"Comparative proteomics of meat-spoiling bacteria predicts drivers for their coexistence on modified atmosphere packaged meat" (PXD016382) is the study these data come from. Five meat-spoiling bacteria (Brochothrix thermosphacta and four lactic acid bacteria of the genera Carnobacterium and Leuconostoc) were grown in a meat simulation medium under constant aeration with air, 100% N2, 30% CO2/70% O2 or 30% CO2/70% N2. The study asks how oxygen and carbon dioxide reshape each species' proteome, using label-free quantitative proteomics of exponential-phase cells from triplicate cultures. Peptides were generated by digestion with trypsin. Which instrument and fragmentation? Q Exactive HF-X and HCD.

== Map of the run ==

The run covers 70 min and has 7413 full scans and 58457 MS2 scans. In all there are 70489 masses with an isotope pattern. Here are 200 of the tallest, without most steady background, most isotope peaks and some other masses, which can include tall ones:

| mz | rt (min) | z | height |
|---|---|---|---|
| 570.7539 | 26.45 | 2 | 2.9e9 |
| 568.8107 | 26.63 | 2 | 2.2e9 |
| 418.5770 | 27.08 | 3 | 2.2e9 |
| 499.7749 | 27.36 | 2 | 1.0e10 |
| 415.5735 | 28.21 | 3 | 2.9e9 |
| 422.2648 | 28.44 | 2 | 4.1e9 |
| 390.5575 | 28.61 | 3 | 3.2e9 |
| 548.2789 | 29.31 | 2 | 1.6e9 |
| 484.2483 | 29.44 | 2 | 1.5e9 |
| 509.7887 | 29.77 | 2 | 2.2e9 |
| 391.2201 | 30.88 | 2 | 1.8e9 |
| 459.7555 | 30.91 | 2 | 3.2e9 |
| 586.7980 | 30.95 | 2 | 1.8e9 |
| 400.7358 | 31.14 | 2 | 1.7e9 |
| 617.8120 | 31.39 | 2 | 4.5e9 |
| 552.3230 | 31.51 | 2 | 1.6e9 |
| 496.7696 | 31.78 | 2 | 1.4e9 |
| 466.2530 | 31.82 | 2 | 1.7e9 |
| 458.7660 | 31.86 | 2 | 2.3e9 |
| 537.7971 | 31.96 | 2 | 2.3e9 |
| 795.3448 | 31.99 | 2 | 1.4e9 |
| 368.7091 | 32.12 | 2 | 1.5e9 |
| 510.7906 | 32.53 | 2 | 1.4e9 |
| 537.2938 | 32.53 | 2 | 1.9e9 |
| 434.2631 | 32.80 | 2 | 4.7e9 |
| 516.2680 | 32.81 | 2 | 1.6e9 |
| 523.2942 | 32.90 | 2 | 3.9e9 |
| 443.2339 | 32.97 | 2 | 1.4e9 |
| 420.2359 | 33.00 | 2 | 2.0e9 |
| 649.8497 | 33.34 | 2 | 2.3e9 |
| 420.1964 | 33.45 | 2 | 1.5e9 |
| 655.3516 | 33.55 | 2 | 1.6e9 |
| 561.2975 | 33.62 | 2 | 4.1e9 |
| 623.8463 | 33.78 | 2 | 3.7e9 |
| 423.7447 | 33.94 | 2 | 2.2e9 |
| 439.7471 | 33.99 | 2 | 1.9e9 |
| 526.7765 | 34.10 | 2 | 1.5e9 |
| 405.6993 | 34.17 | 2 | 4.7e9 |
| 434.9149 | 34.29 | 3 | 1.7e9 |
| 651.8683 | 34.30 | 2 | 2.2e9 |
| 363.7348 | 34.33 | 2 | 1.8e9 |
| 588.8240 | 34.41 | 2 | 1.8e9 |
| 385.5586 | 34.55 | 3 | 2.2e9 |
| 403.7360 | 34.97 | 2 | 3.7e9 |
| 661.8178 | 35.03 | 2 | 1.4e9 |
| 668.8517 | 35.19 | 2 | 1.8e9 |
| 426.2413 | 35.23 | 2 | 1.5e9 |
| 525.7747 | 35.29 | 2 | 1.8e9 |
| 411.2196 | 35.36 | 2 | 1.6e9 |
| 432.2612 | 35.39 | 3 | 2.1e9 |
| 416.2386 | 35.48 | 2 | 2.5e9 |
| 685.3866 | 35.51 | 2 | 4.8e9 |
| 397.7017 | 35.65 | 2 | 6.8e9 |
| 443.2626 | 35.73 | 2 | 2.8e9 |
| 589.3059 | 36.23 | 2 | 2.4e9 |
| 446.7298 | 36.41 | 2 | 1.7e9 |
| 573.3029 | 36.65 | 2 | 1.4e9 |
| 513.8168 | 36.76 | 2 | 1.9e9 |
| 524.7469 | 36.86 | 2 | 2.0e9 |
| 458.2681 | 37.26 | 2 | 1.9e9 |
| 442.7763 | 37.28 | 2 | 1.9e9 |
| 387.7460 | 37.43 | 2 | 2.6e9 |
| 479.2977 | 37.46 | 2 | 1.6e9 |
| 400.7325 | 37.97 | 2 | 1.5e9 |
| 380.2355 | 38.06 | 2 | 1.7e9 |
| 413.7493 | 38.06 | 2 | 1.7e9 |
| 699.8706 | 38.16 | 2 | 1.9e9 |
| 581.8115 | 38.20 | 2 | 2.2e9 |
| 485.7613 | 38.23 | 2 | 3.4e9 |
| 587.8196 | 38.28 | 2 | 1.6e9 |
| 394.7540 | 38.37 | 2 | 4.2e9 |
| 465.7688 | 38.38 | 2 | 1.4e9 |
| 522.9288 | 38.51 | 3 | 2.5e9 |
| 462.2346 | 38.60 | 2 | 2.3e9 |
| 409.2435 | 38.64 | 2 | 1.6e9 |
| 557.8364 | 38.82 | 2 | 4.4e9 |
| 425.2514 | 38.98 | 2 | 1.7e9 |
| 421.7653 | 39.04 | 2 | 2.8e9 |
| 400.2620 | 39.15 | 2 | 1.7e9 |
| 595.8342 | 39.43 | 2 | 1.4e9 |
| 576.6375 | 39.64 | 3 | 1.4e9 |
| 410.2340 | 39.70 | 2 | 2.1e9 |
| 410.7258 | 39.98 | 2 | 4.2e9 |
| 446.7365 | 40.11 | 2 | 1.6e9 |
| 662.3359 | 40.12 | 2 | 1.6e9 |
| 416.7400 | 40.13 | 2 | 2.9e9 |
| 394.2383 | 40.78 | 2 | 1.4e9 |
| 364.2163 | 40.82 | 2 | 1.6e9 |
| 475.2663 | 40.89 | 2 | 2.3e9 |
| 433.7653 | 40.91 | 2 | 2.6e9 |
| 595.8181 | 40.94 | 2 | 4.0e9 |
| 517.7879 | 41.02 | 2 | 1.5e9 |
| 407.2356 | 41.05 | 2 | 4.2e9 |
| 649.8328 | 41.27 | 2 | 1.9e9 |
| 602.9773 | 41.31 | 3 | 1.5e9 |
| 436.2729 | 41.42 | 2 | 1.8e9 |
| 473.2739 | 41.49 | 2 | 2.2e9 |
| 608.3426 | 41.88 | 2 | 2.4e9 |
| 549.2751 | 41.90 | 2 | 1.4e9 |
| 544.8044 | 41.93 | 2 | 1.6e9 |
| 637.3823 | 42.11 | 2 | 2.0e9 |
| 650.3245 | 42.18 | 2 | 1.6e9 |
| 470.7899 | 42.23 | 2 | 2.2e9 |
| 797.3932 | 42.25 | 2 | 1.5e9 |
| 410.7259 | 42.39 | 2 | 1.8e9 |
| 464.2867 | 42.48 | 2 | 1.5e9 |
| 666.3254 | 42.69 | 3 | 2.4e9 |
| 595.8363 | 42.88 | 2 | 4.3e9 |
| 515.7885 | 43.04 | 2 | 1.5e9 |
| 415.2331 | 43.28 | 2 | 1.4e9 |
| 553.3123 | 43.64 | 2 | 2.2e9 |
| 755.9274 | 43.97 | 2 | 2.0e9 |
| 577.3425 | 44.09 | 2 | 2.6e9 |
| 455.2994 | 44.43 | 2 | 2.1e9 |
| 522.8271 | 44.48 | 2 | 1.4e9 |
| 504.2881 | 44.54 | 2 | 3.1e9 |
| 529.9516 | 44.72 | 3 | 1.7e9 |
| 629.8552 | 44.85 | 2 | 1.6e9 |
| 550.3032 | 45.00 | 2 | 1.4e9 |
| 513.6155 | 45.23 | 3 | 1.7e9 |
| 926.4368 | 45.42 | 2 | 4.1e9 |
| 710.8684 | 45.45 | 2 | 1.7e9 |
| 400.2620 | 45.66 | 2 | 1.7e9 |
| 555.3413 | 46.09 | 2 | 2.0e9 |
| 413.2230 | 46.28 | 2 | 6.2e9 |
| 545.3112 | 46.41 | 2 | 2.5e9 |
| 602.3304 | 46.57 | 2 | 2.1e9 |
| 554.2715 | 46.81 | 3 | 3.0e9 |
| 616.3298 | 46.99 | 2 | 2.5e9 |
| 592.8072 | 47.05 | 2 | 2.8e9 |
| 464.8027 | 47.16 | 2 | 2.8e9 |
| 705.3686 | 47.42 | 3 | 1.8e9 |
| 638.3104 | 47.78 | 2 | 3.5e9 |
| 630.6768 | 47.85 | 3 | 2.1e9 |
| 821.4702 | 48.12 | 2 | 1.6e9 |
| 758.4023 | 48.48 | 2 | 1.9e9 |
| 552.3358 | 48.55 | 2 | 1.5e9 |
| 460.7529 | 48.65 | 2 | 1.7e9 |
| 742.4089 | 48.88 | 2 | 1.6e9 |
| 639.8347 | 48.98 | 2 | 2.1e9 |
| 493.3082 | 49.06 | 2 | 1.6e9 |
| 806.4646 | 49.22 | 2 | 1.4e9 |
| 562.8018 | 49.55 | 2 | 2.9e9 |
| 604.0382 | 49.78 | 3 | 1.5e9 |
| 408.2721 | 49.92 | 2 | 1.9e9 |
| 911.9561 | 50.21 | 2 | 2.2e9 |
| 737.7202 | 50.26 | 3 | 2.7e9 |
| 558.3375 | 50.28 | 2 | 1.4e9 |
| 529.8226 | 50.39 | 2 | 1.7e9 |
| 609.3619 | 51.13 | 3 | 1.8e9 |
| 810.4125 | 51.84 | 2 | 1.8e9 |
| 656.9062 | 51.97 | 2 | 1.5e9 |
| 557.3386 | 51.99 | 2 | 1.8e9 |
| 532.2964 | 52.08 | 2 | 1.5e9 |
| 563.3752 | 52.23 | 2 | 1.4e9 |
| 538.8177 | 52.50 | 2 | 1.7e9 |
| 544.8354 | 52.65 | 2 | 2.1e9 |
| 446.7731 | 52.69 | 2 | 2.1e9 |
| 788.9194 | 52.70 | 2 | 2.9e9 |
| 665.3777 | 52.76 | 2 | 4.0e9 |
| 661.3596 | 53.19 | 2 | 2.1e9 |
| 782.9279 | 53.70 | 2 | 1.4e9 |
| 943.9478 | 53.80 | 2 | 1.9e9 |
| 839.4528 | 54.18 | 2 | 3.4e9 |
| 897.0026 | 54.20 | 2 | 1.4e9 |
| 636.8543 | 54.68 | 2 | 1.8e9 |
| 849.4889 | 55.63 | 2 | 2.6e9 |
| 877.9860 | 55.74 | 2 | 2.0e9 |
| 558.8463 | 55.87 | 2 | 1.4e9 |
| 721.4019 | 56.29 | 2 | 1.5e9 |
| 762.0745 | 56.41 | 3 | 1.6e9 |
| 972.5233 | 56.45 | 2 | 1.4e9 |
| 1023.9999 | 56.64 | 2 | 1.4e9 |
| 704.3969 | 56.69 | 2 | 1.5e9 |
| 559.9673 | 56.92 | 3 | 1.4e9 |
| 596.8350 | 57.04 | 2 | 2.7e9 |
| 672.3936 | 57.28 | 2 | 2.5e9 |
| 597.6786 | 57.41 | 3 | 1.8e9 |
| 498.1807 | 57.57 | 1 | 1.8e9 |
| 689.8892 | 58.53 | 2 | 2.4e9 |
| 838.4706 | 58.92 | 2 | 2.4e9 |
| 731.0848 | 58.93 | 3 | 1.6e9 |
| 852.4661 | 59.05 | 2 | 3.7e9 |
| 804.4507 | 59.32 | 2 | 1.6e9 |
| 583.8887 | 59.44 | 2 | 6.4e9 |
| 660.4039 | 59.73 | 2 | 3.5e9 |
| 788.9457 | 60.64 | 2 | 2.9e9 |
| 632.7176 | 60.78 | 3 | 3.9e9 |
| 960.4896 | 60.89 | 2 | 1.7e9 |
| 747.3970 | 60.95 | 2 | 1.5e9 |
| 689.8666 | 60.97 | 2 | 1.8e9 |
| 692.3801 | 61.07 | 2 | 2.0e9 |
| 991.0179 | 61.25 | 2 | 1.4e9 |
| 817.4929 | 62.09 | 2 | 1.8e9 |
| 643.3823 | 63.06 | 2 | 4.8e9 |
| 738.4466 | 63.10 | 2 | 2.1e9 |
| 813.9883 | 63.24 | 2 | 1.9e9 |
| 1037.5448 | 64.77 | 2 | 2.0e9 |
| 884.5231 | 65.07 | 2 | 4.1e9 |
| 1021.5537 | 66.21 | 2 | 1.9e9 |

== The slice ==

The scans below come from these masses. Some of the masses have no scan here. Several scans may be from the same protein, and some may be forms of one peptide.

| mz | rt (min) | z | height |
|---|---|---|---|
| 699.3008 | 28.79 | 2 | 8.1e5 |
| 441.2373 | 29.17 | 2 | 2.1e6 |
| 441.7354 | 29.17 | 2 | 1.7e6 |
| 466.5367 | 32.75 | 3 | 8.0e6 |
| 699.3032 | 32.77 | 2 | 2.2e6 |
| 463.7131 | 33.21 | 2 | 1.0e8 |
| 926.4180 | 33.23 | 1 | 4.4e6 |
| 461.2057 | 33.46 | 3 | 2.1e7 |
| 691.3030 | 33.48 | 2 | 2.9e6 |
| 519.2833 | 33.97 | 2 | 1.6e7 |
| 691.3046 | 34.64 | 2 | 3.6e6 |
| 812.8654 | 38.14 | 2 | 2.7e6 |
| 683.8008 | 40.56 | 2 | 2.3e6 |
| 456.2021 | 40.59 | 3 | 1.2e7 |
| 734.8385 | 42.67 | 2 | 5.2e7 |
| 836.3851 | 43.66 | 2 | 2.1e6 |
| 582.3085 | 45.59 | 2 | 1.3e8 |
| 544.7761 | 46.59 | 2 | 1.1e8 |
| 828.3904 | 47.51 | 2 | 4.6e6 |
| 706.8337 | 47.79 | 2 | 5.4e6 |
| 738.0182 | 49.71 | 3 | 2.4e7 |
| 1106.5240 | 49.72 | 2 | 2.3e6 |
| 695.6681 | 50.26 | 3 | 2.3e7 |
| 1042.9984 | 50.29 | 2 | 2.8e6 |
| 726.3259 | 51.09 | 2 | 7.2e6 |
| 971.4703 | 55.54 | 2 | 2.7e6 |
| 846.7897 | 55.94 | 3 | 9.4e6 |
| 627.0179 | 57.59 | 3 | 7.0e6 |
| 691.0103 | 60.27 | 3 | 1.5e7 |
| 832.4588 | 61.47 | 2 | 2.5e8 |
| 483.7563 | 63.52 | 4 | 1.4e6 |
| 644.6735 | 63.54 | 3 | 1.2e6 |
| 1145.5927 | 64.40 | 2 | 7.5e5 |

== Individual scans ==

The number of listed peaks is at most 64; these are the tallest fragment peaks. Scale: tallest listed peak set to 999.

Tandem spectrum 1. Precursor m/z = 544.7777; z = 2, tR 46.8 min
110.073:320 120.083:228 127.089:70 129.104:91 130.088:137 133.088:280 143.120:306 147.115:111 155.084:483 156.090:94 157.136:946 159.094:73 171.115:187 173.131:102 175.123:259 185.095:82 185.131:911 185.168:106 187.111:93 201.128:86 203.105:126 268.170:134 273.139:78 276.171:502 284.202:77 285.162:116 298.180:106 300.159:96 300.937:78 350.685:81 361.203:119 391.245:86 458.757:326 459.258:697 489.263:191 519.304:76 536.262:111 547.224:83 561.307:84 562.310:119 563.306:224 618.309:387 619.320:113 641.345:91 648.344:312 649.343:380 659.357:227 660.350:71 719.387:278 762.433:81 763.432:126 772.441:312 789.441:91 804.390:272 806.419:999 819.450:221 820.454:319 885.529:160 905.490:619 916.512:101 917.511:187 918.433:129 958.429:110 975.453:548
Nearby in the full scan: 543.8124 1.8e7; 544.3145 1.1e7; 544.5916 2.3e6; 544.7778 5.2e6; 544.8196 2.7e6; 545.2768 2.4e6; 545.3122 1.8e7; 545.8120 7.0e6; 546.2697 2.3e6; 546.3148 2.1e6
What it could be:
- IGNWEQWR: near certain
Protein: Component of an iron-sulfur oxidase (lutB, A0A1D2KNF7)
Fragment annotation: a_2 = 143.120; W immonium = 159.094; b_2 = 171.115; y_1 = 175.123; b_3 = 285.162; y_2 = 361.203; y_3 = 489.263; prec-NH3++ = 536.262; y_4 = 618.309; y_5 = 804.390; y_6 = 918.433; y_7-NH3 = 958.429; y_7 = 975.453
Further peaks fit a co-eluting peptide: ALVSAEQMLK, 2+, precursor 545.31. Ions: y_1 = 147.115; b_2 = 185.131; b_3 = 284.202; y_3 = 391.245; y_4 = 519.304; y_5 = 648.344; y_6 = 719.387; y_7 = 806.419; y_8 = 905.490

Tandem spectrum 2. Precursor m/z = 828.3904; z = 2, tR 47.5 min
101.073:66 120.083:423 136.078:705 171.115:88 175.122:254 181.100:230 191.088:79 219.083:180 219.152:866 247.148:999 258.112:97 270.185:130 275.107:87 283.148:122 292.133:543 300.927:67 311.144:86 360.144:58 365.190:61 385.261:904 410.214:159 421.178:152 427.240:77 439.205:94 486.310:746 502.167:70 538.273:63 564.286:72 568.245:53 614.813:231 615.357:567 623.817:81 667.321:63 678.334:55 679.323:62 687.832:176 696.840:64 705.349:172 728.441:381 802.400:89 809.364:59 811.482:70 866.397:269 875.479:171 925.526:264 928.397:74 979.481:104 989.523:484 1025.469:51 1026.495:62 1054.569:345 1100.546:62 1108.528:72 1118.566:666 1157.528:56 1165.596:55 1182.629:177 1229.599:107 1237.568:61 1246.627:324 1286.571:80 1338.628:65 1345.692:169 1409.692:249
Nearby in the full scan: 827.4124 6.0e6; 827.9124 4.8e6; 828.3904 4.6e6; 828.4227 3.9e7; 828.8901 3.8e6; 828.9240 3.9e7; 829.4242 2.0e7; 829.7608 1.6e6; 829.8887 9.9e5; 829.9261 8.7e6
What it could be:
- SMVTEEIGMNEM[Oxidation]IR: very likely
Protein: Component of an iron-sulfur oxidase (lutB, A0A1D2KNF7)
Fragment annotation: y_1 = 175.122; a_2 = 191.088; b_2 = 219.083; y_4 = 564.286; y_5 = 678.334; y_7-CH4SO = 802.400; y_6 = 809.364; y_7 = 866.397; y_8 = 979.481; y_9 = 1108.528; y_10 = 1237.568; y_11 = 1338.628

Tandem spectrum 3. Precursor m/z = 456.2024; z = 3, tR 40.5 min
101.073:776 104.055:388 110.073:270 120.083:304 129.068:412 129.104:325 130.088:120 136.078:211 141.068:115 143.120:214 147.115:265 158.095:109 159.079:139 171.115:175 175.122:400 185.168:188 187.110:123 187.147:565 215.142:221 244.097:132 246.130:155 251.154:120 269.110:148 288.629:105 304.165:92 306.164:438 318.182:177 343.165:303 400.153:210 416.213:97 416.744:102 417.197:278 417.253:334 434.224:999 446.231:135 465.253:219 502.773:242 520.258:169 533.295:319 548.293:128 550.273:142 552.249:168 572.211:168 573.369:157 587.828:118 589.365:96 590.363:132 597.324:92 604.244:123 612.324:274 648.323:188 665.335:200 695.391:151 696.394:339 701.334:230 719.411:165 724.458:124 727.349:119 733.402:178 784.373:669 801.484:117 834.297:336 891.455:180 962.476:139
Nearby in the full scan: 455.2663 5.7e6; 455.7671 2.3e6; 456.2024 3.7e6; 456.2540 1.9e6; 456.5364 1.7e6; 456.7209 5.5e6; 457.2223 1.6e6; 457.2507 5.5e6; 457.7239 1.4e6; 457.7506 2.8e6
What it could be:
- MMHGFN[Deamidated]DVQMR: near certain
Protein: Component of an iron-sulfur oxidase (lutB, A0A1D2KNF7)
Fragment annotation: Q immonium = 101.073; M immonium = 104.055; H immonium = 110.073; F immonium = 120.083; y_1-NH3 = 158.095; y_1 = 175.122; y_2 = 306.164; int DVQ = 343.165; b_3 = 400.153; y_3-H2O = 416.213; y_3-NH3 = 417.197; y_3 = 434.224; y_4 = 533.295; b_5 = 604.244; y_5 = 648.323; b_7 = 834.297

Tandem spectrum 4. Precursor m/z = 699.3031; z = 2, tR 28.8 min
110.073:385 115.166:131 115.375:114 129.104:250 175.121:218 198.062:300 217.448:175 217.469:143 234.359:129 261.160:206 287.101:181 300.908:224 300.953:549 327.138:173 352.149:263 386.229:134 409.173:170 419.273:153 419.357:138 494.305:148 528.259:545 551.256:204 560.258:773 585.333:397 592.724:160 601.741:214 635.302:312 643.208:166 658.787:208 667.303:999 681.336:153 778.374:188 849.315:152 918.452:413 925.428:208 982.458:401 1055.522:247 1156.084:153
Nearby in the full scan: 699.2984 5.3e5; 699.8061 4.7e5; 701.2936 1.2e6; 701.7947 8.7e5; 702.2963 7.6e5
What it could be:
- M[Oxidation]MHGFNDVQM[Oxidation]R: toss-up
- MM[Oxidation]HGFNDVQM[Oxidation]R: toss-up
The peaks do not settle the modification site.
Protein: Component of an iron-sulfur oxidase (lutB, A0A1D2KNF7)
Fragment annotation for the leading candidate: H immonium = 110.073; y_1 = 175.121; b_3-CH4SO = 352.149; y_9-CH4SO++ = 528.259; y_9-H2O++ = 551.256; y_9++ = 560.258; prec-CH4SO++ = 667.303; b_7 = 849.315; y_8-CH4SO = 918.452; y_7 = 925.428; y_8 = 982.458

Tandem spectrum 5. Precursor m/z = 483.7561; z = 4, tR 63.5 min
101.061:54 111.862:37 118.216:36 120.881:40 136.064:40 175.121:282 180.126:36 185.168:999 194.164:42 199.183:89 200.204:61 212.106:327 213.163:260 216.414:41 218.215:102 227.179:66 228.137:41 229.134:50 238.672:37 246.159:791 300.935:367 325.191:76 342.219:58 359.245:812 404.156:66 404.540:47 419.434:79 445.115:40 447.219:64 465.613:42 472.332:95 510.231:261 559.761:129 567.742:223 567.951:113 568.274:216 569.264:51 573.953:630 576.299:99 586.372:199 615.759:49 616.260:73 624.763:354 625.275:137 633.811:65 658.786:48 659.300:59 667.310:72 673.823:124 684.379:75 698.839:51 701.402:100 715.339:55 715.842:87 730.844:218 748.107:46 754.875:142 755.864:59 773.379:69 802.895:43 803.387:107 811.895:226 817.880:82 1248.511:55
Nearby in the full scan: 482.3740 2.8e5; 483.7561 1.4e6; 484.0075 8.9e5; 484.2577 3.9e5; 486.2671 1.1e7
What it could be:
- IVPNIEDAEVLDNLLAR, carrying a calcium ion in place of two protons (+37.947 Da) at an undetermined site: very likely
Protein: Component of an iron-sulfur oxidase (lutB, A0A1D2KNF7)
Fragment annotation: y_1 = 175.121; y_3++ = 180.126; a_2 = 185.168; int LL-CO = 199.183; int PN = 212.106; b_2 = 213.163; int LL = 227.179; int NI = 228.137; y_2-NH3 = 229.134; y_2 = 246.159; int PNI = 325.191; y_3-NH3 = 342.219; y_3 = 359.245; y_4 = 472.332; int PNIED = 569.264; y_10++ = 576.299; y_5 = 586.372; y_11++ = 633.811; y_6-NH3 = 684.379; y_6 = 701.402; y_13++ = 754.875; y_14-H2O++ = 802.895; y_14-NH3++ = 803.387; y_14++ = 811.895

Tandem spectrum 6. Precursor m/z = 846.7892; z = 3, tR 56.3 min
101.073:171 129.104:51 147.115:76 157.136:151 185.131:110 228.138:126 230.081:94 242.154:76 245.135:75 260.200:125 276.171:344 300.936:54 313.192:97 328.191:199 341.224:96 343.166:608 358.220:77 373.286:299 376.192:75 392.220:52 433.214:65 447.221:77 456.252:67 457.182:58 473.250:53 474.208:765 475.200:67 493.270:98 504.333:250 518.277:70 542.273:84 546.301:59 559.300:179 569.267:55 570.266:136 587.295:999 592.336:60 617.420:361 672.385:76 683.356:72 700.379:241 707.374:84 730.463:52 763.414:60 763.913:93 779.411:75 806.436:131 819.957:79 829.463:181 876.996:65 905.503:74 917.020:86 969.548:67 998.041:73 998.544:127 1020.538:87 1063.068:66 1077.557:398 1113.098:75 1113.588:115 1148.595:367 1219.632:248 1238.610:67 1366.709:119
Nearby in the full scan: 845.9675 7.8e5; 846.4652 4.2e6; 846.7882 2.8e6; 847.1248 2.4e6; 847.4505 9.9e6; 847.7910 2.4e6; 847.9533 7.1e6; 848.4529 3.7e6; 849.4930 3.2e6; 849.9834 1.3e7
What it could be: not identified

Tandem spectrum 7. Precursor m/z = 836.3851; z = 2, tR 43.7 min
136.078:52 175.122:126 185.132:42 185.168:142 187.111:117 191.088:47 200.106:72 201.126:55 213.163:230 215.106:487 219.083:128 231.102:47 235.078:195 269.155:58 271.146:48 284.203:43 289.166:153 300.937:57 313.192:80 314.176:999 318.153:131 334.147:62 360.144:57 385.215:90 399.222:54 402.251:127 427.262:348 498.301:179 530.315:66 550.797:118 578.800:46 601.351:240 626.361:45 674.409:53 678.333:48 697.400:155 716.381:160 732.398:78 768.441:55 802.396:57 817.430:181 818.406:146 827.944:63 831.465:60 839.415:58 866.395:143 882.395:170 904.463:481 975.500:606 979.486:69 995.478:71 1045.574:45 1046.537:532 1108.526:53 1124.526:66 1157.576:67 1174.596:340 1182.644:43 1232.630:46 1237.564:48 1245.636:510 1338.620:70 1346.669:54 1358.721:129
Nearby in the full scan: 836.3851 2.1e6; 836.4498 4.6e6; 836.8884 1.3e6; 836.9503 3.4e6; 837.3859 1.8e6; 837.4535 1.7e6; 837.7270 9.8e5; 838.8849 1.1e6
Compared with scan 2, the neutral mass is about 15.99 Da heavier. The peaks in common include that scan's y_1, y_5, y_7, y_8, y_9, y_10 and y_11. Shifted by that mass: scan 2's b_2 to 235.078.
What it could be:
- SM[Oxidation]VTEEIGMNEM[Oxidation]IR: likely
- SMVTEEIGM[Oxidation]NEM[Oxidation]IR: long shot
The peaks do not settle the modification site.
Protein: Component of an iron-sulfur oxidase (lutB, A0A1D2KNF7)
Fragment annotation for the leading candidate: y_1 = 175.122; b_2 = 235.078; b_3 = 334.147; y_5 = 678.333; y_7-CH4SO = 802.396; y_7 = 866.395; y_8 = 979.486; y_9 = 1108.526; y_10 = 1237.564; y_11 = 1338.620
Further peaks fit a co-eluting peptide: VLLNDGTQVELQNTK, 2+, precursor 836.46. Ions: b_2 = 213.163; y_6 = 732.398; y_7 = 831.465; b_11 = 1182.644; y_11 = 1232.630; y_12 = 1346.669

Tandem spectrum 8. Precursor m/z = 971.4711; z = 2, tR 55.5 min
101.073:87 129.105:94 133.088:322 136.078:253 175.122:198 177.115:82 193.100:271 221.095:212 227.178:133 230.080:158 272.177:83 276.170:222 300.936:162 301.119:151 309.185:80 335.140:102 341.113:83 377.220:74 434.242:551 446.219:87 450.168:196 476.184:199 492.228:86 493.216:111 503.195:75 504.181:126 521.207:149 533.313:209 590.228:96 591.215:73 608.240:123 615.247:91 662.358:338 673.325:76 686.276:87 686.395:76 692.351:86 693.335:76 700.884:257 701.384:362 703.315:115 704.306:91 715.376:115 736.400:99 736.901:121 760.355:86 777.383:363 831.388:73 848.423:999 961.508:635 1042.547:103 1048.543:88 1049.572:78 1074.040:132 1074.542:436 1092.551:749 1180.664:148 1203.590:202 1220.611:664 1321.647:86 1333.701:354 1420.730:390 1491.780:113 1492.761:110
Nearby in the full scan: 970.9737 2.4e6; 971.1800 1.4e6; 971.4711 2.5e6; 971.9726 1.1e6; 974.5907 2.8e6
What it could be:
- GYNDASLQMIADEVGTTR at M+1: near certain
Protein: Putative transcriptional regulator, TetR family (BTBSAS_160026, A0A1D2JTL8)
Fragment annotation: Q immonium = 101.073; Y immonium = 136.078; y_1 = 175.122; a_2 = 193.100; b_2 = 221.095; int ND = 230.080; y_2 = 276.170; int NDA = 301.119; b_3 = 335.140; y_3 = 377.220; y_4 = 434.242; b_4 = 450.168; b_5-H2O = 503.195; b_5-NH3 = 504.181; b_5 = 521.207; y_5 = 533.313; b_6-H2O = 590.228; b_6-NH3 = 591.215; b_6 = 608.240; y_6 = 662.358; b_7-H2O = 703.315; b_7-NH3 = 704.306; y_7-NH3 = 760.355; y_7 = 777.383; y_8 = 848.423; y_9 = 961.508; y_10-H2O = 1074.542; y_10 = 1092.551; y_11-NH3 = 1203.590; y_11 = 1220.611; y_12 = 1333.701; y_13 = 1420.730; y_14 = 1491.780

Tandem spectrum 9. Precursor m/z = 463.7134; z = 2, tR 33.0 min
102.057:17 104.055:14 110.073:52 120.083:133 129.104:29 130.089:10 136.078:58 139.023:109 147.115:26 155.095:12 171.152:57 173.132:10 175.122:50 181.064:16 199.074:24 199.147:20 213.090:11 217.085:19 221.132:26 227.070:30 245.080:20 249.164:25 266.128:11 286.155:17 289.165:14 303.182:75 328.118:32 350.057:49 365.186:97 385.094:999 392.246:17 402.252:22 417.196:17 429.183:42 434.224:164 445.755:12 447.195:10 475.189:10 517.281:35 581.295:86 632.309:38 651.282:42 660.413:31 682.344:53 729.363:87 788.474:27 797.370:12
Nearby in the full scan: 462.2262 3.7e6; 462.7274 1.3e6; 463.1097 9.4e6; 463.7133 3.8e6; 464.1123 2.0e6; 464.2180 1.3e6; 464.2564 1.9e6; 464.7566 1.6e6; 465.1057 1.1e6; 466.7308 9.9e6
What it could be:
- EDTFMQR: near certain
Protein: Component of an iron-sulfur oxidase (lutB, A0A1D2KNF7)
Fragment annotation: a_1 = 102.057; M immonium = 104.055; F immonium = 120.083; y_1 = 175.122; a_2 = 217.085; b_2-H2O = 227.070; b_2 = 245.080; y_2-NH3 = 286.155; y_2 = 303.182; b_3-H2O = 328.118; y_3-NH3 = 417.196; y_3 = 434.224; b_4-H2O = 475.189; y_4 = 581.295; y_5 = 682.344; y_6 = 797.370

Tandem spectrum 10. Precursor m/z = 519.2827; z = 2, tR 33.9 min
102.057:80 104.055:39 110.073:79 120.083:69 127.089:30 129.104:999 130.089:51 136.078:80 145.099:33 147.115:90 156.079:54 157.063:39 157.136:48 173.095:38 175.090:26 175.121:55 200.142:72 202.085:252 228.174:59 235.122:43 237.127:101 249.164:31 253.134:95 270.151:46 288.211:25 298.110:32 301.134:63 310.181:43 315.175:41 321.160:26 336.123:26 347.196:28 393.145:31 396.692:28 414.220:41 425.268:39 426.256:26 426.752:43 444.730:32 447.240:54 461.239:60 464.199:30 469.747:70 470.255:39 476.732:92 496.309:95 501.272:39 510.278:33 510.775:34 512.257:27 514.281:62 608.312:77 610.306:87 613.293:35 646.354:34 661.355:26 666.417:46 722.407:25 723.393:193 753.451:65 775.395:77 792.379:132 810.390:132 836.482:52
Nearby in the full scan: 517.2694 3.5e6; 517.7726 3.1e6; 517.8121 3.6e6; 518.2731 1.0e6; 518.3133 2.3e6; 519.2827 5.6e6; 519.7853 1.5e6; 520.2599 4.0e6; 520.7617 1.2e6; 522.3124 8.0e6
What it could be:
- SNILYHYK: near certain
Protein: Putative transcriptional regulator, TetR family (BTBSAS_160026, A0A1D2JTL8)
Fragment annotation: H immonium = 110.073; y_1-H2O = 129.104; y_1-NH3 = 130.089; Y immonium = 136.078; y_1 = 147.115; b_2 = 202.085; y_2 = 310.181; b_3 = 315.175; int LYH = 414.220; y_3 = 447.240; int YHY = 464.199; prec-H2O++ = 510.278; prec-NH3++ = 510.775; y_4 = 610.306; y_5 = 723.393; y_6 = 836.482

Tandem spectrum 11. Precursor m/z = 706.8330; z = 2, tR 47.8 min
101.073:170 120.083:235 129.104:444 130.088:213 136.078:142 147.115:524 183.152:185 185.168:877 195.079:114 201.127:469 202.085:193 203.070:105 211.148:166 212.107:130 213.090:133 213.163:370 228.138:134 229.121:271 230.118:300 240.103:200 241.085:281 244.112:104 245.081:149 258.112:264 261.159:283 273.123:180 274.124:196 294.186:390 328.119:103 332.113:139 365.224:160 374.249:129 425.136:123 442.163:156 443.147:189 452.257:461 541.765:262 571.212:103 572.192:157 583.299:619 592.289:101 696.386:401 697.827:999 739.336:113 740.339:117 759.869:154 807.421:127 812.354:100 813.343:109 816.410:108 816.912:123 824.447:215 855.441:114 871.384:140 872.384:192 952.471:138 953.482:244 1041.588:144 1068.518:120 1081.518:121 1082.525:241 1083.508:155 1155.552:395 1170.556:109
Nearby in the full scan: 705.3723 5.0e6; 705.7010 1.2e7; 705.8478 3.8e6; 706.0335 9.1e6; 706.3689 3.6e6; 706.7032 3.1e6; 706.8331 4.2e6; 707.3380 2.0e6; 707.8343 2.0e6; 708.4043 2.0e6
What it could be:
- QESDEQIMSAFK: near certain
Protein: Putative transcriptional regulator, TetR family (BTBSAS_160026, A0A1D2JTL8)
Fragment annotation: a_1 = 101.073; F immonium = 120.083; y_1-H2O = 129.104; y_1-NH3 = 130.088; y_1 = 147.115; int SD = 203.070; a_2 = 230.118; b_2-H2O = 240.103; b_2-NH3 = 241.085; int DE = 245.081; b_2 = 258.112; y_2 = 294.186; b_3-NH3 = 328.119; int ESD = 332.113; y_3 = 365.224; b_4-H2O = 442.163; b_4-NH3 = 443.147; y_4 = 452.257; b_5-H2O = 571.212; b_5-NH3 = 572.192; y_5 = 583.299; y_6 = 696.386; prec-H2O++ = 697.827; y_7-NH3 = 807.421; b_7-H2O = 812.354; b_7-NH3 = 813.343; y_7 = 824.447; y_8 = 953.482; y_9 = 1068.518; y_10 = 1155.552

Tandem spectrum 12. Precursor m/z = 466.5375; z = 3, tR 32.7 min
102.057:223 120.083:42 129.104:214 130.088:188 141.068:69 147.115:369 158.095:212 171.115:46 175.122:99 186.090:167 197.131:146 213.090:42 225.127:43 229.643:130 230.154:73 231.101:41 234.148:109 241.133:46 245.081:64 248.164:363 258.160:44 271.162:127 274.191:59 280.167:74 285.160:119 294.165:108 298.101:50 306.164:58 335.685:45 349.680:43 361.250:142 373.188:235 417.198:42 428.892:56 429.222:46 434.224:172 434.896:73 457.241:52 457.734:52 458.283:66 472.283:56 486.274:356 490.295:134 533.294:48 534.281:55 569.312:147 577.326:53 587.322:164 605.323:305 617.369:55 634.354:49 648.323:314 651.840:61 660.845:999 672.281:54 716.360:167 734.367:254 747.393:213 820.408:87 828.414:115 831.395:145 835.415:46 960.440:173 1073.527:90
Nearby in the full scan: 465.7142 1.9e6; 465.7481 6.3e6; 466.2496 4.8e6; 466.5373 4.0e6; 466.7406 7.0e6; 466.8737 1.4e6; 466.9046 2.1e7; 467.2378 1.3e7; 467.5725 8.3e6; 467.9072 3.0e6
Against scan 3, the neutral mass is about 31.01 Da heavier. The peaks in common include that scan's y_1, y_2, y_3, y_4 and y_5.
What it could be:
- M[Oxidation]M[Oxidation]HGFNDVQMR: very likely
Protein: Component of an iron-sulfur oxidase (lutB, A0A1D2KNF7)
Fragment annotation: F immonium = 120.083; y_1-NH3 = 158.095; y_1 = 175.122; y_2 = 306.164; y_3-NH3 = 417.198; y_3 = 434.224; y_4 = 533.294; y_5 = 648.323

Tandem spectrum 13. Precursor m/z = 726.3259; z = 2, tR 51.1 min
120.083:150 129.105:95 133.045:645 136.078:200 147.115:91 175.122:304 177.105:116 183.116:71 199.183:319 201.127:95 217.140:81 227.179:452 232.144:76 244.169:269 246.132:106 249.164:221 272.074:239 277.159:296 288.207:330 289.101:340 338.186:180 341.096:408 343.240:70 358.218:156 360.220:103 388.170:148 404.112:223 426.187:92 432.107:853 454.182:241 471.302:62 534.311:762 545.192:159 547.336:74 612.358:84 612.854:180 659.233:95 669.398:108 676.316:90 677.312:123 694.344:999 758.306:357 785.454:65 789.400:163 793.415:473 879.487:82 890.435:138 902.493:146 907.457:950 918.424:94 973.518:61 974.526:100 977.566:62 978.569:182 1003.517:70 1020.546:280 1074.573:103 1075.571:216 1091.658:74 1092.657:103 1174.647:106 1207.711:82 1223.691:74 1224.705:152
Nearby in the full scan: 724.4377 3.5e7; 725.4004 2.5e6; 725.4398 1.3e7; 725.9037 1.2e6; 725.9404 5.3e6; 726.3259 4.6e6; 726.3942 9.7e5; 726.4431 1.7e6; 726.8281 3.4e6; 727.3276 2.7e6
What it could be: not identified

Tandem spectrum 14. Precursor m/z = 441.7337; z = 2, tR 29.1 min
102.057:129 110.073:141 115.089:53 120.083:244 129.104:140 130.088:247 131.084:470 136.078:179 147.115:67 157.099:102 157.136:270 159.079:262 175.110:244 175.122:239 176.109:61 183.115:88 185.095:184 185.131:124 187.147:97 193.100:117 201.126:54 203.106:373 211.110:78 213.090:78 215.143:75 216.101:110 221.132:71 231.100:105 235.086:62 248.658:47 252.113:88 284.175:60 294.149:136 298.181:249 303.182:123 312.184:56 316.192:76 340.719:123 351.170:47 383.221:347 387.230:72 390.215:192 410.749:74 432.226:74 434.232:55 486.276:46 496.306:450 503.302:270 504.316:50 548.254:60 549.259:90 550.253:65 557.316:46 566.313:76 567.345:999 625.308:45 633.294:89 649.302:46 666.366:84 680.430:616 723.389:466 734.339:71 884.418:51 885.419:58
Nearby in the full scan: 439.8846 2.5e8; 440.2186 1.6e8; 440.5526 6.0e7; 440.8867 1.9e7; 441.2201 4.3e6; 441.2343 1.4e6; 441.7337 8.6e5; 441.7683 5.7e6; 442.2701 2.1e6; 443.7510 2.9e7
What it could be:
- SAGYLSQR at M+1: near certain
Protein: Cation:proton antiporter (CNY62_07930, A0A1D2LBX9)
Fragment annotation: a_2 = 131.084; Y immonium = 136.078; b_2 = 159.079; y_1 = 175.122; b_3 = 216.101; y_2 = 303.182; y_3 = 390.215; prec-H2O++ = 432.226; y_4-NH3 = 486.276; y_4 = 503.302; y_5 = 666.366; y_6 = 723.389

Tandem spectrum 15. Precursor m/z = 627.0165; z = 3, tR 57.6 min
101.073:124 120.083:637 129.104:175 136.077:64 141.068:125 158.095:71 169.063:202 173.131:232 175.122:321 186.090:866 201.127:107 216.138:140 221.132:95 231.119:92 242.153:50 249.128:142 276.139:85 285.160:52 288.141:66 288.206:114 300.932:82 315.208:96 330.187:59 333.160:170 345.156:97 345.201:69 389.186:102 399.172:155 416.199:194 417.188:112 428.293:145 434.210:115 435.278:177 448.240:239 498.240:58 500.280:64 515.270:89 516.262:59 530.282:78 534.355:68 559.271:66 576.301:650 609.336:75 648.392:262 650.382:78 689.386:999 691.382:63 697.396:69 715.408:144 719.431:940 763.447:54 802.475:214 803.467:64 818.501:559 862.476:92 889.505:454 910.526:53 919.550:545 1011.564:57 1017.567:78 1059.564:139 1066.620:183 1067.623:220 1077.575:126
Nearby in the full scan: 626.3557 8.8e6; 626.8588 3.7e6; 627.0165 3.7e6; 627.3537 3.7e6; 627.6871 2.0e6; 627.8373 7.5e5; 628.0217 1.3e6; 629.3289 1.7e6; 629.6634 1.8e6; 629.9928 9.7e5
What it could be:
- SKVLGTEFQSILQC[Carbamidomethyl]IR: near certain
Protein: Component of an iron-sulfur oxidase (lutB, A0A1D2KNF7)
Fragment annotation: Q immonium = 101.073; F immonium = 120.083; y_1-NH3 = 158.095; int SI-CO = 173.131; y_1 = 175.122; int SI = 201.127; b_2 = 216.138; int LQ = 242.153; int FQ = 276.139; y_2 = 288.206; b_3 = 315.208; y_5++ = 345.201; b_4 = 428.293; y_3 = 448.240; y_8-H2O++ = 500.280; int ILQC[Carbamidomethyl] = 515.270; b_10-H2O++ = 530.282; y_4-NH3 = 559.271; y_4 = 576.301; y_5 = 689.386; b_7-H2O = 697.396; b_7 = 715.408; y_6 = 802.475; b_8 = 862.476; y_7 = 889.505; y_8 = 1017.567; b_10-H2O = 1059.564; b_10 = 1077.575
Further peaks fit a co-eluting peptide: ANFTVANVFLR, 2+, precursor 626.36. Ions: b_2 = 186.090; b_3 = 333.160; b_4 = 434.210; y_3 = 435.278; y_5 = 648.392; y_6 = 719.431; y_7 = 818.501; y_8 = 919.550; y_9 = 1066.620

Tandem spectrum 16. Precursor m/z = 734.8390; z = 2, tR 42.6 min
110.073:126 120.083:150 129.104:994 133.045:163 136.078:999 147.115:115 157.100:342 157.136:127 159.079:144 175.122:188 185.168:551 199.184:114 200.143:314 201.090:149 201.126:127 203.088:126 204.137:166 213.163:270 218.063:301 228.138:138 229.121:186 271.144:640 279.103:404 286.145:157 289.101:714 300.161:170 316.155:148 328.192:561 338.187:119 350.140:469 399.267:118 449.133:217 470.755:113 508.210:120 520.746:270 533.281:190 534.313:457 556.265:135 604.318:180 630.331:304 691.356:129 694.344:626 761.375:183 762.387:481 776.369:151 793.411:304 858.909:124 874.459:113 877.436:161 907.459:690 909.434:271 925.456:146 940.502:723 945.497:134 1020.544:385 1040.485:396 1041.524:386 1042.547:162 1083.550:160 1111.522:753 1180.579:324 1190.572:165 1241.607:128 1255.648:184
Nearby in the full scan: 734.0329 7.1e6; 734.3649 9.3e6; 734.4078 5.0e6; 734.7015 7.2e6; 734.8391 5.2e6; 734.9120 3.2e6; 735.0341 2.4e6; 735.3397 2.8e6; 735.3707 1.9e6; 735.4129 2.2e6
What it could be:
- C[Carbamidomethyl]GAC[Carbamidomethyl]LNVC[Carbamidomethyl]PVYR: near certain
Protein: Component of an iron-sulfur oxidase (lutB, A0A1D2KNF7)
Fragment annotation: a_1 = 133.045; Y immonium = 136.078; y_1 = 175.122; b_2 = 218.063; b_3 = 289.101; y_2 = 338.187; b_4 = 449.133; y_4 = 534.313; y_5 = 694.344; y_6 = 793.411; y_7 = 907.459; y_8 = 1020.544; y_9 = 1180.579

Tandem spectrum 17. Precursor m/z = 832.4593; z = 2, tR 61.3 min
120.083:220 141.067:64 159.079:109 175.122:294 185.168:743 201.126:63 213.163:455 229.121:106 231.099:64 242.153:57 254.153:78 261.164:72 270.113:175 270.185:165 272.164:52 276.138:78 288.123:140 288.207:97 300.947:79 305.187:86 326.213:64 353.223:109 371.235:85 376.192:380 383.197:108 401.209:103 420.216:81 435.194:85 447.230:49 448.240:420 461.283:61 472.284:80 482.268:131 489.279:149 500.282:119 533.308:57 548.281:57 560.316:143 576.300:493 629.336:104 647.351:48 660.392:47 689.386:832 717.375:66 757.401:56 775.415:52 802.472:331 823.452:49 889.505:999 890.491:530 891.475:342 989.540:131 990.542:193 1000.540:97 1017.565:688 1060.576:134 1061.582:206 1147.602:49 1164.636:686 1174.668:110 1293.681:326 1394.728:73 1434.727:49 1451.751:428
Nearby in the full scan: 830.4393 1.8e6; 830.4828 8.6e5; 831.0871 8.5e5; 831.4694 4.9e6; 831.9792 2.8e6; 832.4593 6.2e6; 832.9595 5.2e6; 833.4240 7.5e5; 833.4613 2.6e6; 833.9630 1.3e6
Compared with scan 15, the neutral mass is about 215.12 Da lighter. The peaks in common include that scan's y_1, y_2, y_3, y_4, y_5, y_6, y_7 and y_8. Moved by the same mass: that scan's b_4 to 213.163 (b_2 here), b_8 to 647.351 (b_6 here).
What it could be:
- VLGTEFQSILQC[Carbamidomethyl]IR: near certain
Protein: Component of an iron-sulfur oxidase (lutB, A0A1D2KNF7)
Fragment annotation: F immonium = 120.083; int GT-H2O = 141.067; int GT = 159.079; y_1 = 175.122; a_2 = 185.168; int SI = 201.126; b_2 = 213.163; int TE = 231.099; int LQ = 242.153; int LGT-H2O = 254.153; int GTE-H2O = 270.113; b_3 = 270.185; int LGT = 272.164; int FQ = 276.138; int GTE = 288.123; y_2 = 288.207; b_4-H2O = 353.223; b_4 = 371.235; int LGTE = 401.209; int GTEF = 435.194; y_3 = 448.240; b_5-H2O = 482.268; y_8-H2O++ = 500.282; y_4 = 576.300; b_6-H2O = 629.336; b_6 = 647.351; y_5 = 689.386; y_12-H2O++ = 717.375; b_7-H2O = 757.401; b_7 = 775.415; y_6 = 802.472; prec-H2O++ = 823.452; y_7 = 889.505; y_8-NH3 = 1000.540; y_8 = 1017.565; y_9-NH3 = 1147.602; y_9 = 1164.636; y_10 = 1293.681; y_11 = 1394.728; y_12-NH3 = 1434.727; y_12 = 1451.751
Further peaks fit a co-eluting peptide: IDFLLAVGGGSVIDGTK, 2+, precursor 831.47. Ions: b_2 = 229.121; y_3 = 305.187; b_3 = 376.192; y_4 = 420.216; b_4 = 489.279; y_11 = 989.540; y_12 = 1060.576

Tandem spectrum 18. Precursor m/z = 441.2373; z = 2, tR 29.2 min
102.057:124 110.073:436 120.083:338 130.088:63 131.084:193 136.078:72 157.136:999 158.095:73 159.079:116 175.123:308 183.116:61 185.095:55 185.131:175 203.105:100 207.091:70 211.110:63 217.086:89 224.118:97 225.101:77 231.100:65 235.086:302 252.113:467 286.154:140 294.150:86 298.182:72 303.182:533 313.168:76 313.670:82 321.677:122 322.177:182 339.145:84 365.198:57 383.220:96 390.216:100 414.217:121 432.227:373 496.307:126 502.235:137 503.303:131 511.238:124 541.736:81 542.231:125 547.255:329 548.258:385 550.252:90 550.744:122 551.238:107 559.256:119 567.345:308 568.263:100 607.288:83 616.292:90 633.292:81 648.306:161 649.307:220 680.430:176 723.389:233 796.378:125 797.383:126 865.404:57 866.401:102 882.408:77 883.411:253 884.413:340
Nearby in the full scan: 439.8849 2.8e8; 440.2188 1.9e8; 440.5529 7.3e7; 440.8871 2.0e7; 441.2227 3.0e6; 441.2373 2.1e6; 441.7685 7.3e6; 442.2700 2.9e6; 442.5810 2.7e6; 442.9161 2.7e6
What it could be:
- SAGYLSQR: likely
Protein: Cation:proton antiporter (CNY62_07930, A0A1D2LBX9), if the peptide is right
Fragment annotation: a_2 = 131.084; Y immonium = 136.078; y_1-NH3 = 158.095; b_2 = 159.079; y_1 = 175.123; y_2-NH3 = 286.154; y_2 = 303.182; y_3 = 390.216; prec-H2O++ = 432.227; y_4 = 503.303; y_6 = 723.389
Further peaks fit a co-eluting peptide: TTIAIAHR, 2+, precursor 441.77. Ions: b_2 = 203.105; y_3 = 383.220; y_4 = 496.307; y_5 = 567.345; y_6 = 680.430

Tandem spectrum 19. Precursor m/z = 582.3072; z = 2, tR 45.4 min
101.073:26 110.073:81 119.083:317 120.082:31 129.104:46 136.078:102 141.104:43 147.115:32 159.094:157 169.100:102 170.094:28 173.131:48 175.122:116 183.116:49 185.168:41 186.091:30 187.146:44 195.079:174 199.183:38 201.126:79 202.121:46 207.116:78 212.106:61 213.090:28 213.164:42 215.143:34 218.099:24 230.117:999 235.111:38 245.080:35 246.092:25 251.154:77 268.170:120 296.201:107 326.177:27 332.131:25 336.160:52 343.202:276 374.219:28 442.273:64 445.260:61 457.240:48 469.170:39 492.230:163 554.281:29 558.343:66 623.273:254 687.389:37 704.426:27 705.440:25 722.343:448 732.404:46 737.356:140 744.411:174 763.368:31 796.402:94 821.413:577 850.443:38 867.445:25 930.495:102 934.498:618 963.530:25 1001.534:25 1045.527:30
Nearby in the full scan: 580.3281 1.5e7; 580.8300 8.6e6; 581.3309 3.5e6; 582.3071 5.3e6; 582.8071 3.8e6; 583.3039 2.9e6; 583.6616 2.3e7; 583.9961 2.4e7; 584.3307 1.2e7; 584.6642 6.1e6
What it could be:
- TQIVVMGMER: near certain
Protein: Component of an iron-sulfur oxidase (lutB, A0A1D2KNF7)
Fragment annotation: Q immonium = 101.073; y_1 = 175.122; int IV-CO = 185.168; a_2 = 202.121; b_2-H2O = 212.106; b_2-NH3 = 213.090; int IV = 213.164; b_2 = 230.117; b_3-NH3 = 326.177; b_3 = 343.202; b_4 = 442.273; y_4 = 492.230; y_5 = 623.273; y_6 = 722.343; y_7 = 821.413; y_8 = 934.498; y_9-NH3 = 1045.527
Further peaks fit a co-eluting peptide: YAWGEIAAQR, 2+, precursor 582.80. Ions: b_2 = 235.111; y_3 = 374.219; y_4 = 445.260; y_5 = 558.343; y_6 = 687.389; y_7 = 744.411; y_8 = 930.495; y_9 = 1001.534

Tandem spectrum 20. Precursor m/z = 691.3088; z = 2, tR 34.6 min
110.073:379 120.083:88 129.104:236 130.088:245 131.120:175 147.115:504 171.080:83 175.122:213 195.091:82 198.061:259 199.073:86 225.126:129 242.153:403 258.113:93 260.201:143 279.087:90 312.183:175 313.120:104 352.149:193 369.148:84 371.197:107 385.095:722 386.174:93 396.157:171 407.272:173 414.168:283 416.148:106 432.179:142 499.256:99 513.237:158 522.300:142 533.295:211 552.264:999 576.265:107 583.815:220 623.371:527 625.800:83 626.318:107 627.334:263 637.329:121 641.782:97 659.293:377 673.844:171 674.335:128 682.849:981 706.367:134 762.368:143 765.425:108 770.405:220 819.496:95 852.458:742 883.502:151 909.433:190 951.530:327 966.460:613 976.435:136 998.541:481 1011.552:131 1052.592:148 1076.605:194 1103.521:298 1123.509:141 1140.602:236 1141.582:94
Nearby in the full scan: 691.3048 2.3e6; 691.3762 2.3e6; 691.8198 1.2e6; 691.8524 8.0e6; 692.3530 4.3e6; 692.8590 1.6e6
What it could be:
- M[Oxidation]MHGFNDVQMR: toss-up
- MM[Oxidation]HGFNDVQMR: long shot
The peaks do not settle the modification site.
Protein: Component of an iron-sulfur oxidase (lutB, A0A1D2KNF7)
Fragment annotation for the leading candidate: H immonium = 110.073; F immonium = 120.083; y_1 = 175.122; b_2 = 279.087; b_3-CH4SO = 352.149; b_3 = 416.148; y_4 = 533.295; y_9++ = 552.264; y_6 = 762.368; y_7 = 909.433; y_8 = 966.460; y_9 = 1103.521
Further peaks fit a co-eluting peptide: ESNTVSKDDFIK, 2+, precursor 691.85. Ions: y_1 = 147.115; y_2 = 260.201; y_3 = 407.272; b_4 = 432.179; y_4 = 522.300; y_5 = 637.329; y_6 = 765.425; y_7 = 852.458; y_8 = 951.530; b_9 = 976.435; b_10 = 1123.509

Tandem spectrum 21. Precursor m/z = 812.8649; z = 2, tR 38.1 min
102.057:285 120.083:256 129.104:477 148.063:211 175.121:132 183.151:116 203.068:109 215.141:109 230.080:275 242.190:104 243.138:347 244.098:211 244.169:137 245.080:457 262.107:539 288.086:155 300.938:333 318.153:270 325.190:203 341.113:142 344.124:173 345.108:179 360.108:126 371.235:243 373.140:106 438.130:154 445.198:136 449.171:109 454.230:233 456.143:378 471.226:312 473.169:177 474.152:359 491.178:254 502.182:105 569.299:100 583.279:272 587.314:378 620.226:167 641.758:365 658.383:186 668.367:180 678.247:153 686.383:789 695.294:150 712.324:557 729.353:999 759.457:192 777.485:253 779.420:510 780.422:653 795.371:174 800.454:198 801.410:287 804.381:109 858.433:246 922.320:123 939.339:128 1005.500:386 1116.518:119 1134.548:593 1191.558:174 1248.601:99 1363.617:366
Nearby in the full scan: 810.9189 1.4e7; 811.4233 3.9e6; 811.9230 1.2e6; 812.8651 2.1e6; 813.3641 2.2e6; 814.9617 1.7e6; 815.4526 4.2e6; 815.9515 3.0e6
What it could be:
- KIETDVN[Deamidated]GFEGGDNE: near certain
Protein: Putative transcriptional regulator, TetR family (BTBSAS_160026, A0A1D2JTL8)
Fragment annotation: E immonium = 102.057; F immonium = 120.083; y_1 = 148.063; int IE-CO = 215.141; int DN = 230.080; b_2 = 242.190; int IE = 243.138; y_2-H2O = 244.098; y_2-NH3 = 245.080; y_2 = 262.107; int GGDN = 344.124; y_3-NH3 = 360.108; b_3 = 371.235; int ETDV = 445.198; int N[Deamidated]GFE = 449.171; y_5-H2O = 473.169; y_5-NH3 = 474.152; y_5 = 491.178; b_5-H2O = 569.299; b_5 = 587.314; y_6 = 620.226; a_6 = 658.383; b_6-H2O = 668.367; b_6 = 686.383; b_7 = 801.410; b_8 = 858.433; y_9-NH3 = 922.320; y_9 = 939.339; b_9 = 1005.500; b_10 = 1134.548; b_11 = 1191.558; b_12 = 1248.601; b_13 = 1363.617

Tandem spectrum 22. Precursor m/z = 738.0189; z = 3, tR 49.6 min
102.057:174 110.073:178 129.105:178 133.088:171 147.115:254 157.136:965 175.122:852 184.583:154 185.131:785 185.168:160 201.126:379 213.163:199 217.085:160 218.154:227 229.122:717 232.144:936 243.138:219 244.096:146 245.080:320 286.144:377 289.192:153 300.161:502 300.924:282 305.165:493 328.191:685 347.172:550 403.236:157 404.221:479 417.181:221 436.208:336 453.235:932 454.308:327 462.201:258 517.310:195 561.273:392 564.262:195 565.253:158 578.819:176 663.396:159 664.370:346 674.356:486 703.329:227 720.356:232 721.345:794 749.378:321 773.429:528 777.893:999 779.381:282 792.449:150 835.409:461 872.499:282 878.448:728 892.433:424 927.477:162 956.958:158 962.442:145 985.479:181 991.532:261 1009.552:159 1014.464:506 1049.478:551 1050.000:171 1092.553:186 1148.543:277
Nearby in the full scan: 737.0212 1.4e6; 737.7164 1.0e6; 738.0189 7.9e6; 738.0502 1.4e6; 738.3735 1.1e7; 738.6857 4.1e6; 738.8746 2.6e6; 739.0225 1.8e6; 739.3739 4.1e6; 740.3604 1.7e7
What it could be:
- LADENDGPEDFHVVIVDN[Deamidated]GR: near certain
Protein: Component of an iron-sulfur oxidase (lutB, A0A1D2KNF7)
Fragment annotation: E immonium = 102.057; H immonium = 110.073; a_2 = 157.136; y_1 = 175.122; b_2 = 185.131; int VI-CO = 185.168; int VI = 213.163; int DE-CO = 217.085; y_2 = 232.144; int EN = 244.096; int DE = 245.080; b_3 = 300.161; int IVD = 328.191; y_3 = 347.172; y_4 = 462.201; y_5 = 561.273; y_10++ = 578.819; y_6 = 674.356; y_13++ = 749.378; y_7 = 773.429; y_14++ = 777.893; y_15++ = 835.409; y_8 = 872.499; y_16++ = 892.433; y_17++ = 956.958; y_9 = 1009.552; y_18++ = 1014.464

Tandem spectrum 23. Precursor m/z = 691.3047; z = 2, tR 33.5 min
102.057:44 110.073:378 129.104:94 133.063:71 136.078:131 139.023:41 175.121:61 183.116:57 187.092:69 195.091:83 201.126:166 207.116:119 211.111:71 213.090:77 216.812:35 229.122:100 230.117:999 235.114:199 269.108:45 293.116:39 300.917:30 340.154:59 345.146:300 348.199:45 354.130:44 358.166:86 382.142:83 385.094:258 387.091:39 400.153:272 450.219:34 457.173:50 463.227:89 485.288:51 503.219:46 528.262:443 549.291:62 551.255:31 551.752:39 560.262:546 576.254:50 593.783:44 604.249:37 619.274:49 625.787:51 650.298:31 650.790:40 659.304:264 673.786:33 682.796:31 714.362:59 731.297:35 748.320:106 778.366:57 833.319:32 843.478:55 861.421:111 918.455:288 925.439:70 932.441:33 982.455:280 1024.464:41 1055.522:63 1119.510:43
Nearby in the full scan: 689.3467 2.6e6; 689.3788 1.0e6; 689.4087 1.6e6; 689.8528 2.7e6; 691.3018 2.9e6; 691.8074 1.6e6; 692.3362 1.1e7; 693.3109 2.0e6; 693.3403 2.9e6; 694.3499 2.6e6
Compared with scan 3, the neutral mass is about 15.01 Da heavier. Recurring here: scan 3's b_3, b_5 and y_1.
What it could be:
- MMHGFNDVQM[Oxidation]R: near certain
Protein: Component of an iron-sulfur oxidase (lutB, A0A1D2KNF7)
Fragment annotation: H immonium = 110.073; y_1 = 175.121; b_3-H2O = 382.142; b_3 = 400.153; y_3 = 450.219; b_4 = 457.173; y_4-CH4SO = 485.288; y_9-CH4SO++ = 528.262; y_4 = 549.291; y_9-H2O++ = 551.255; y_9-NH3++ = 551.752; y_9++ = 560.262; a_5 = 576.254; y_10-CH4SO++ = 593.783; b_5 = 604.249; y_10++ = 625.787; prec-CH4SO++ = 659.304; prec-NH3++ = 682.796; y_6-CH4SO = 714.362; y_6 = 778.366; b_7 = 833.319; y_8-CH4SO = 918.455; y_7 = 925.439; y_8 = 982.455; y_9-CH4SO = 1055.522; y_9 = 1119.510

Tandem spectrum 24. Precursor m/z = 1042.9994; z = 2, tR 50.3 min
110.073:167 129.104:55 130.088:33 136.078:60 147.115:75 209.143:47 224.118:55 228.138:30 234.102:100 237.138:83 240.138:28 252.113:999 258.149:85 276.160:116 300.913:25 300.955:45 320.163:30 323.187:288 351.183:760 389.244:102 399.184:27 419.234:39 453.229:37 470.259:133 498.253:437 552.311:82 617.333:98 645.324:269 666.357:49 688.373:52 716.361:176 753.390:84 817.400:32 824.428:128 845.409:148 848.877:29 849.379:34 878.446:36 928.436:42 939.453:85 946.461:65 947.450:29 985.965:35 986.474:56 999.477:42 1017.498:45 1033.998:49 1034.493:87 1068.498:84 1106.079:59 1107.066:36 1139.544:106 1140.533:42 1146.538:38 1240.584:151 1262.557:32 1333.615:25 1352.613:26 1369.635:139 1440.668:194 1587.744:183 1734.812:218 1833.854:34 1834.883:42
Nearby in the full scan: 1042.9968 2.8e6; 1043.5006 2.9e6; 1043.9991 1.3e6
What it could be:
- GGHVFFAETAEDASNYIEK: near certain
Protein: Component of an iron-sulfur oxidase (lutB, A0A1D2KNF7)
Fragment annotation: H immonium = 110.073; y_1-H2O = 129.104; y_1-NH3 = 130.088; Y immonium = 136.078; y_1 = 147.115; int HV-CO = 209.143; a_3 = 224.118; b_3-H2O = 234.102; int HV = 237.138; b_3 = 252.113; y_2-H2O = 258.149; y_2 = 276.160; a_4 = 323.187; b_4 = 351.183; y_3 = 389.244; a_5 = 470.259; b_5 = 498.253; y_4 = 552.311; a_6 = 617.333; b_6 = 645.324; y_5 = 666.357; b_7 = 716.361; y_6 = 753.390; y_7 = 824.428; b_8 = 845.409; b_16++ = 848.877; b_16++ M+1 = 849.379; b_9-H2O = 928.436; y_8 = 939.453; b_9 = 946.461; y_17++ = 985.965; y_17++ M+1 = 986.474; b_10-H2O = 999.477; b_10 = 1017.498; prec-H2O++ = 1033.998; prec-NH3++ = 1034.493; y_9 = 1068.498; y_10 = 1139.544; b_11 = 1146.538; y_11 = 1240.584; y_12-NH3 = 1352.613; y_12 = 1369.635; y_13 = 1440.668; y_14 = 1587.744; y_15 = 1734.812

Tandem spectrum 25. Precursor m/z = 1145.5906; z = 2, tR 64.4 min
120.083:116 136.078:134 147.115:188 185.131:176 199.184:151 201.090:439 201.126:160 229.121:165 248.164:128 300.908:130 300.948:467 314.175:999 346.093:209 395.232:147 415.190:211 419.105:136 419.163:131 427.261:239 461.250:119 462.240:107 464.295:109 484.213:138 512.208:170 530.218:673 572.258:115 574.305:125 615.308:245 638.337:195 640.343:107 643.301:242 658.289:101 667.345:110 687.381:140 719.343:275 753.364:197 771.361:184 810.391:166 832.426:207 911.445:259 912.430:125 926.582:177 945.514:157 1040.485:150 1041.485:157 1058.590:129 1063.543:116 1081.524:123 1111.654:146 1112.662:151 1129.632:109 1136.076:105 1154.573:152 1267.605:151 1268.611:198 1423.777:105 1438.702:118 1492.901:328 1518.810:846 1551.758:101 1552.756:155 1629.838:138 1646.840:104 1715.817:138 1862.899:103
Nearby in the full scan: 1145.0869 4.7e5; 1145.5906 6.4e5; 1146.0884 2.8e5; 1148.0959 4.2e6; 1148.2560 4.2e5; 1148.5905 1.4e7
What it could be:
- ALDDDIQPYEAIIIEQWEK at M+1: near certain
Protein: oligo-1,6-glucosidase (CNY62_08285, A0A1D2LX56)
Fragment annotation: Y immonium = 136.078; y_1 = 147.115; b_2 = 185.131; int EAI = 314.175; int DDD = 346.093; b_4 = 415.190; int EAII = 427.261; y_3 = 462.240; b_5-H2O = 512.208; b_5 = 530.218; a_6 = 615.308; b_6 = 643.301; int PYEAII = 687.381; y_5 = 719.343; b_7-H2O = 753.364; b_7 = 771.361; y_6 = 832.426; y_7 = 945.514; y_8 = 1058.590; y_9 = 1129.632; prec-H2O++ = 1136.076; y_12 = 1518.810; y_13-NH3 = 1629.838; y_13 = 1646.840

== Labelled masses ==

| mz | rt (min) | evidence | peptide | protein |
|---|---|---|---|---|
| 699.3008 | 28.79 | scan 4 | M[Oxidation]MHGFNDVQM[Oxidation]R (site uncertain) | lutB |
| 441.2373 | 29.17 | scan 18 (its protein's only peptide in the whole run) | SAGYLSQR (uncertain) | Cation:proton antiporter (A0A1D2LBX9), if the peptide is right (rests on one peptide) |
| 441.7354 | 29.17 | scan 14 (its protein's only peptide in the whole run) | SAGYLSQR at M+1 | Cation:proton antiporter (A0A1D2LBX9) (rests on one peptide) |
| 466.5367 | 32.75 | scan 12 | M[Oxidation]M[Oxidation]HGFNDVQMR | lutB |
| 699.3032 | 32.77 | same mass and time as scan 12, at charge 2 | M[Oxidation]M[Oxidation]HGFNDVQMR | lutB |
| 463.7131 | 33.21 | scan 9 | EDTFMQR | lutB |
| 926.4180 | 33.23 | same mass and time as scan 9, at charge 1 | EDTFMQR | lutB |
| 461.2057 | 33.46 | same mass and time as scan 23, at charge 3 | MMHGFNDVQM[Oxidation]R | lutB |
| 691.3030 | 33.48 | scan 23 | MMHGFNDVQM[Oxidation]R | lutB |
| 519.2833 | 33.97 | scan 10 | SNILYHYK | Putative transcriptional regulator, TetR family (A0A1D2JTL8) |
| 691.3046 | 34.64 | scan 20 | M[Oxidation]MHGFNDVQMR (site uncertain) | lutB |
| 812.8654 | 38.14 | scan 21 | KIETDVN[Deamidated]GFEGGDNE | Putative transcriptional regulator, TetR family (A0A1D2JTL8) |
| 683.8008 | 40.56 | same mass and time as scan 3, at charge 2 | MMHGFN[Deamidated]DVQMR | lutB |
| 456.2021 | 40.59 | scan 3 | MMHGFN[Deamidated]DVQMR | lutB |
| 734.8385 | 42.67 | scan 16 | C[Carbamidomethyl]GAC[Carbamidomethyl]LNVC[Carbamidomethyl]PVYR | lutB |
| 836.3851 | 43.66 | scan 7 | SM[Oxidation]VTEEIGMNEM[Oxidation]IR (site uncertain) | lutB |
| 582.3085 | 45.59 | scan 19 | TQIVVMGMER | lutB |
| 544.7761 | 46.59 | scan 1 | IGNWEQWR | lutB |
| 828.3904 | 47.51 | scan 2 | SMVTEEIGMNEM[Oxidation]IR | lutB |
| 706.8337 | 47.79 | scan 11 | QESDEQIMSAFK | Putative transcriptional regulator, TetR family (A0A1D2JTL8) |
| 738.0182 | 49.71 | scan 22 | LADENDGPEDFHVVIVDN[Deamidated]GR | lutB |
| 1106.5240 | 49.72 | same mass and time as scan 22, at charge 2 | LADENDGPEDFHVVIVDN[Deamidated]GR | lutB |
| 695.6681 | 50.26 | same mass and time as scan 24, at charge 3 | GGHVFFAETAEDASNYIEK | lutB |
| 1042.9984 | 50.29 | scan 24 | GGHVFFAETAEDASNYIEK | lutB |
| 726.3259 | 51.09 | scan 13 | unknown | - |
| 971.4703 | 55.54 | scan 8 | GYNDASLQMIADEVGTTR at M+1 | Putative transcriptional regulator, TetR family (A0A1D2JTL8) |
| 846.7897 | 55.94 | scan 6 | unknown | - |
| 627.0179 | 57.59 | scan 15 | SKVLGTEFQSILQC[Carbamidomethyl]IR | lutB |
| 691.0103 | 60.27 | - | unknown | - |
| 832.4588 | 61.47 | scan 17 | VLGTEFQSILQC[Carbamidomethyl]IR | lutB |
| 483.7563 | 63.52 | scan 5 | IVPNIEDAEVLDNLLAR, carrying a calcium ion in place of two protons (+37.947 Da) at an undetermined site | lutB |
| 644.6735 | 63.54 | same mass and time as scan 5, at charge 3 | IVPNIEDAEVLDNLLAR with a calcium ion in place of two protons (+37.947 Da) (unlocalised) | lutB |
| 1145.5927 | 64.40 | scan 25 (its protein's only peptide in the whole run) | ALDDDIQPYEAIIIEQWEK at M+1 | oligo-1,6-glucosidase (A0A1D2LX56) (rests on one peptide) |

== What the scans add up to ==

- Scans 1, 2, 3, 4, 5, 7, 9, 12, 15, 16, 17, 19, 20, 22, 23 and 24: 11 peptides of Component of an iron-sulfur oxidase (lutB, A0A1D2KNF7). These scans cover residues 19-25, 45-52, 81-99, 114-127, 236-262, 280-327 and 396-406 of its 494 residues.
- Scans 8, 10, 11 and 21: 4 peptides of Putative transcriptional regulator, TetR family (BTBSAS_160026, A0A1D2JTL8). These scans cover residues 22-47, 167-178 and 187-201 of its 201 residues.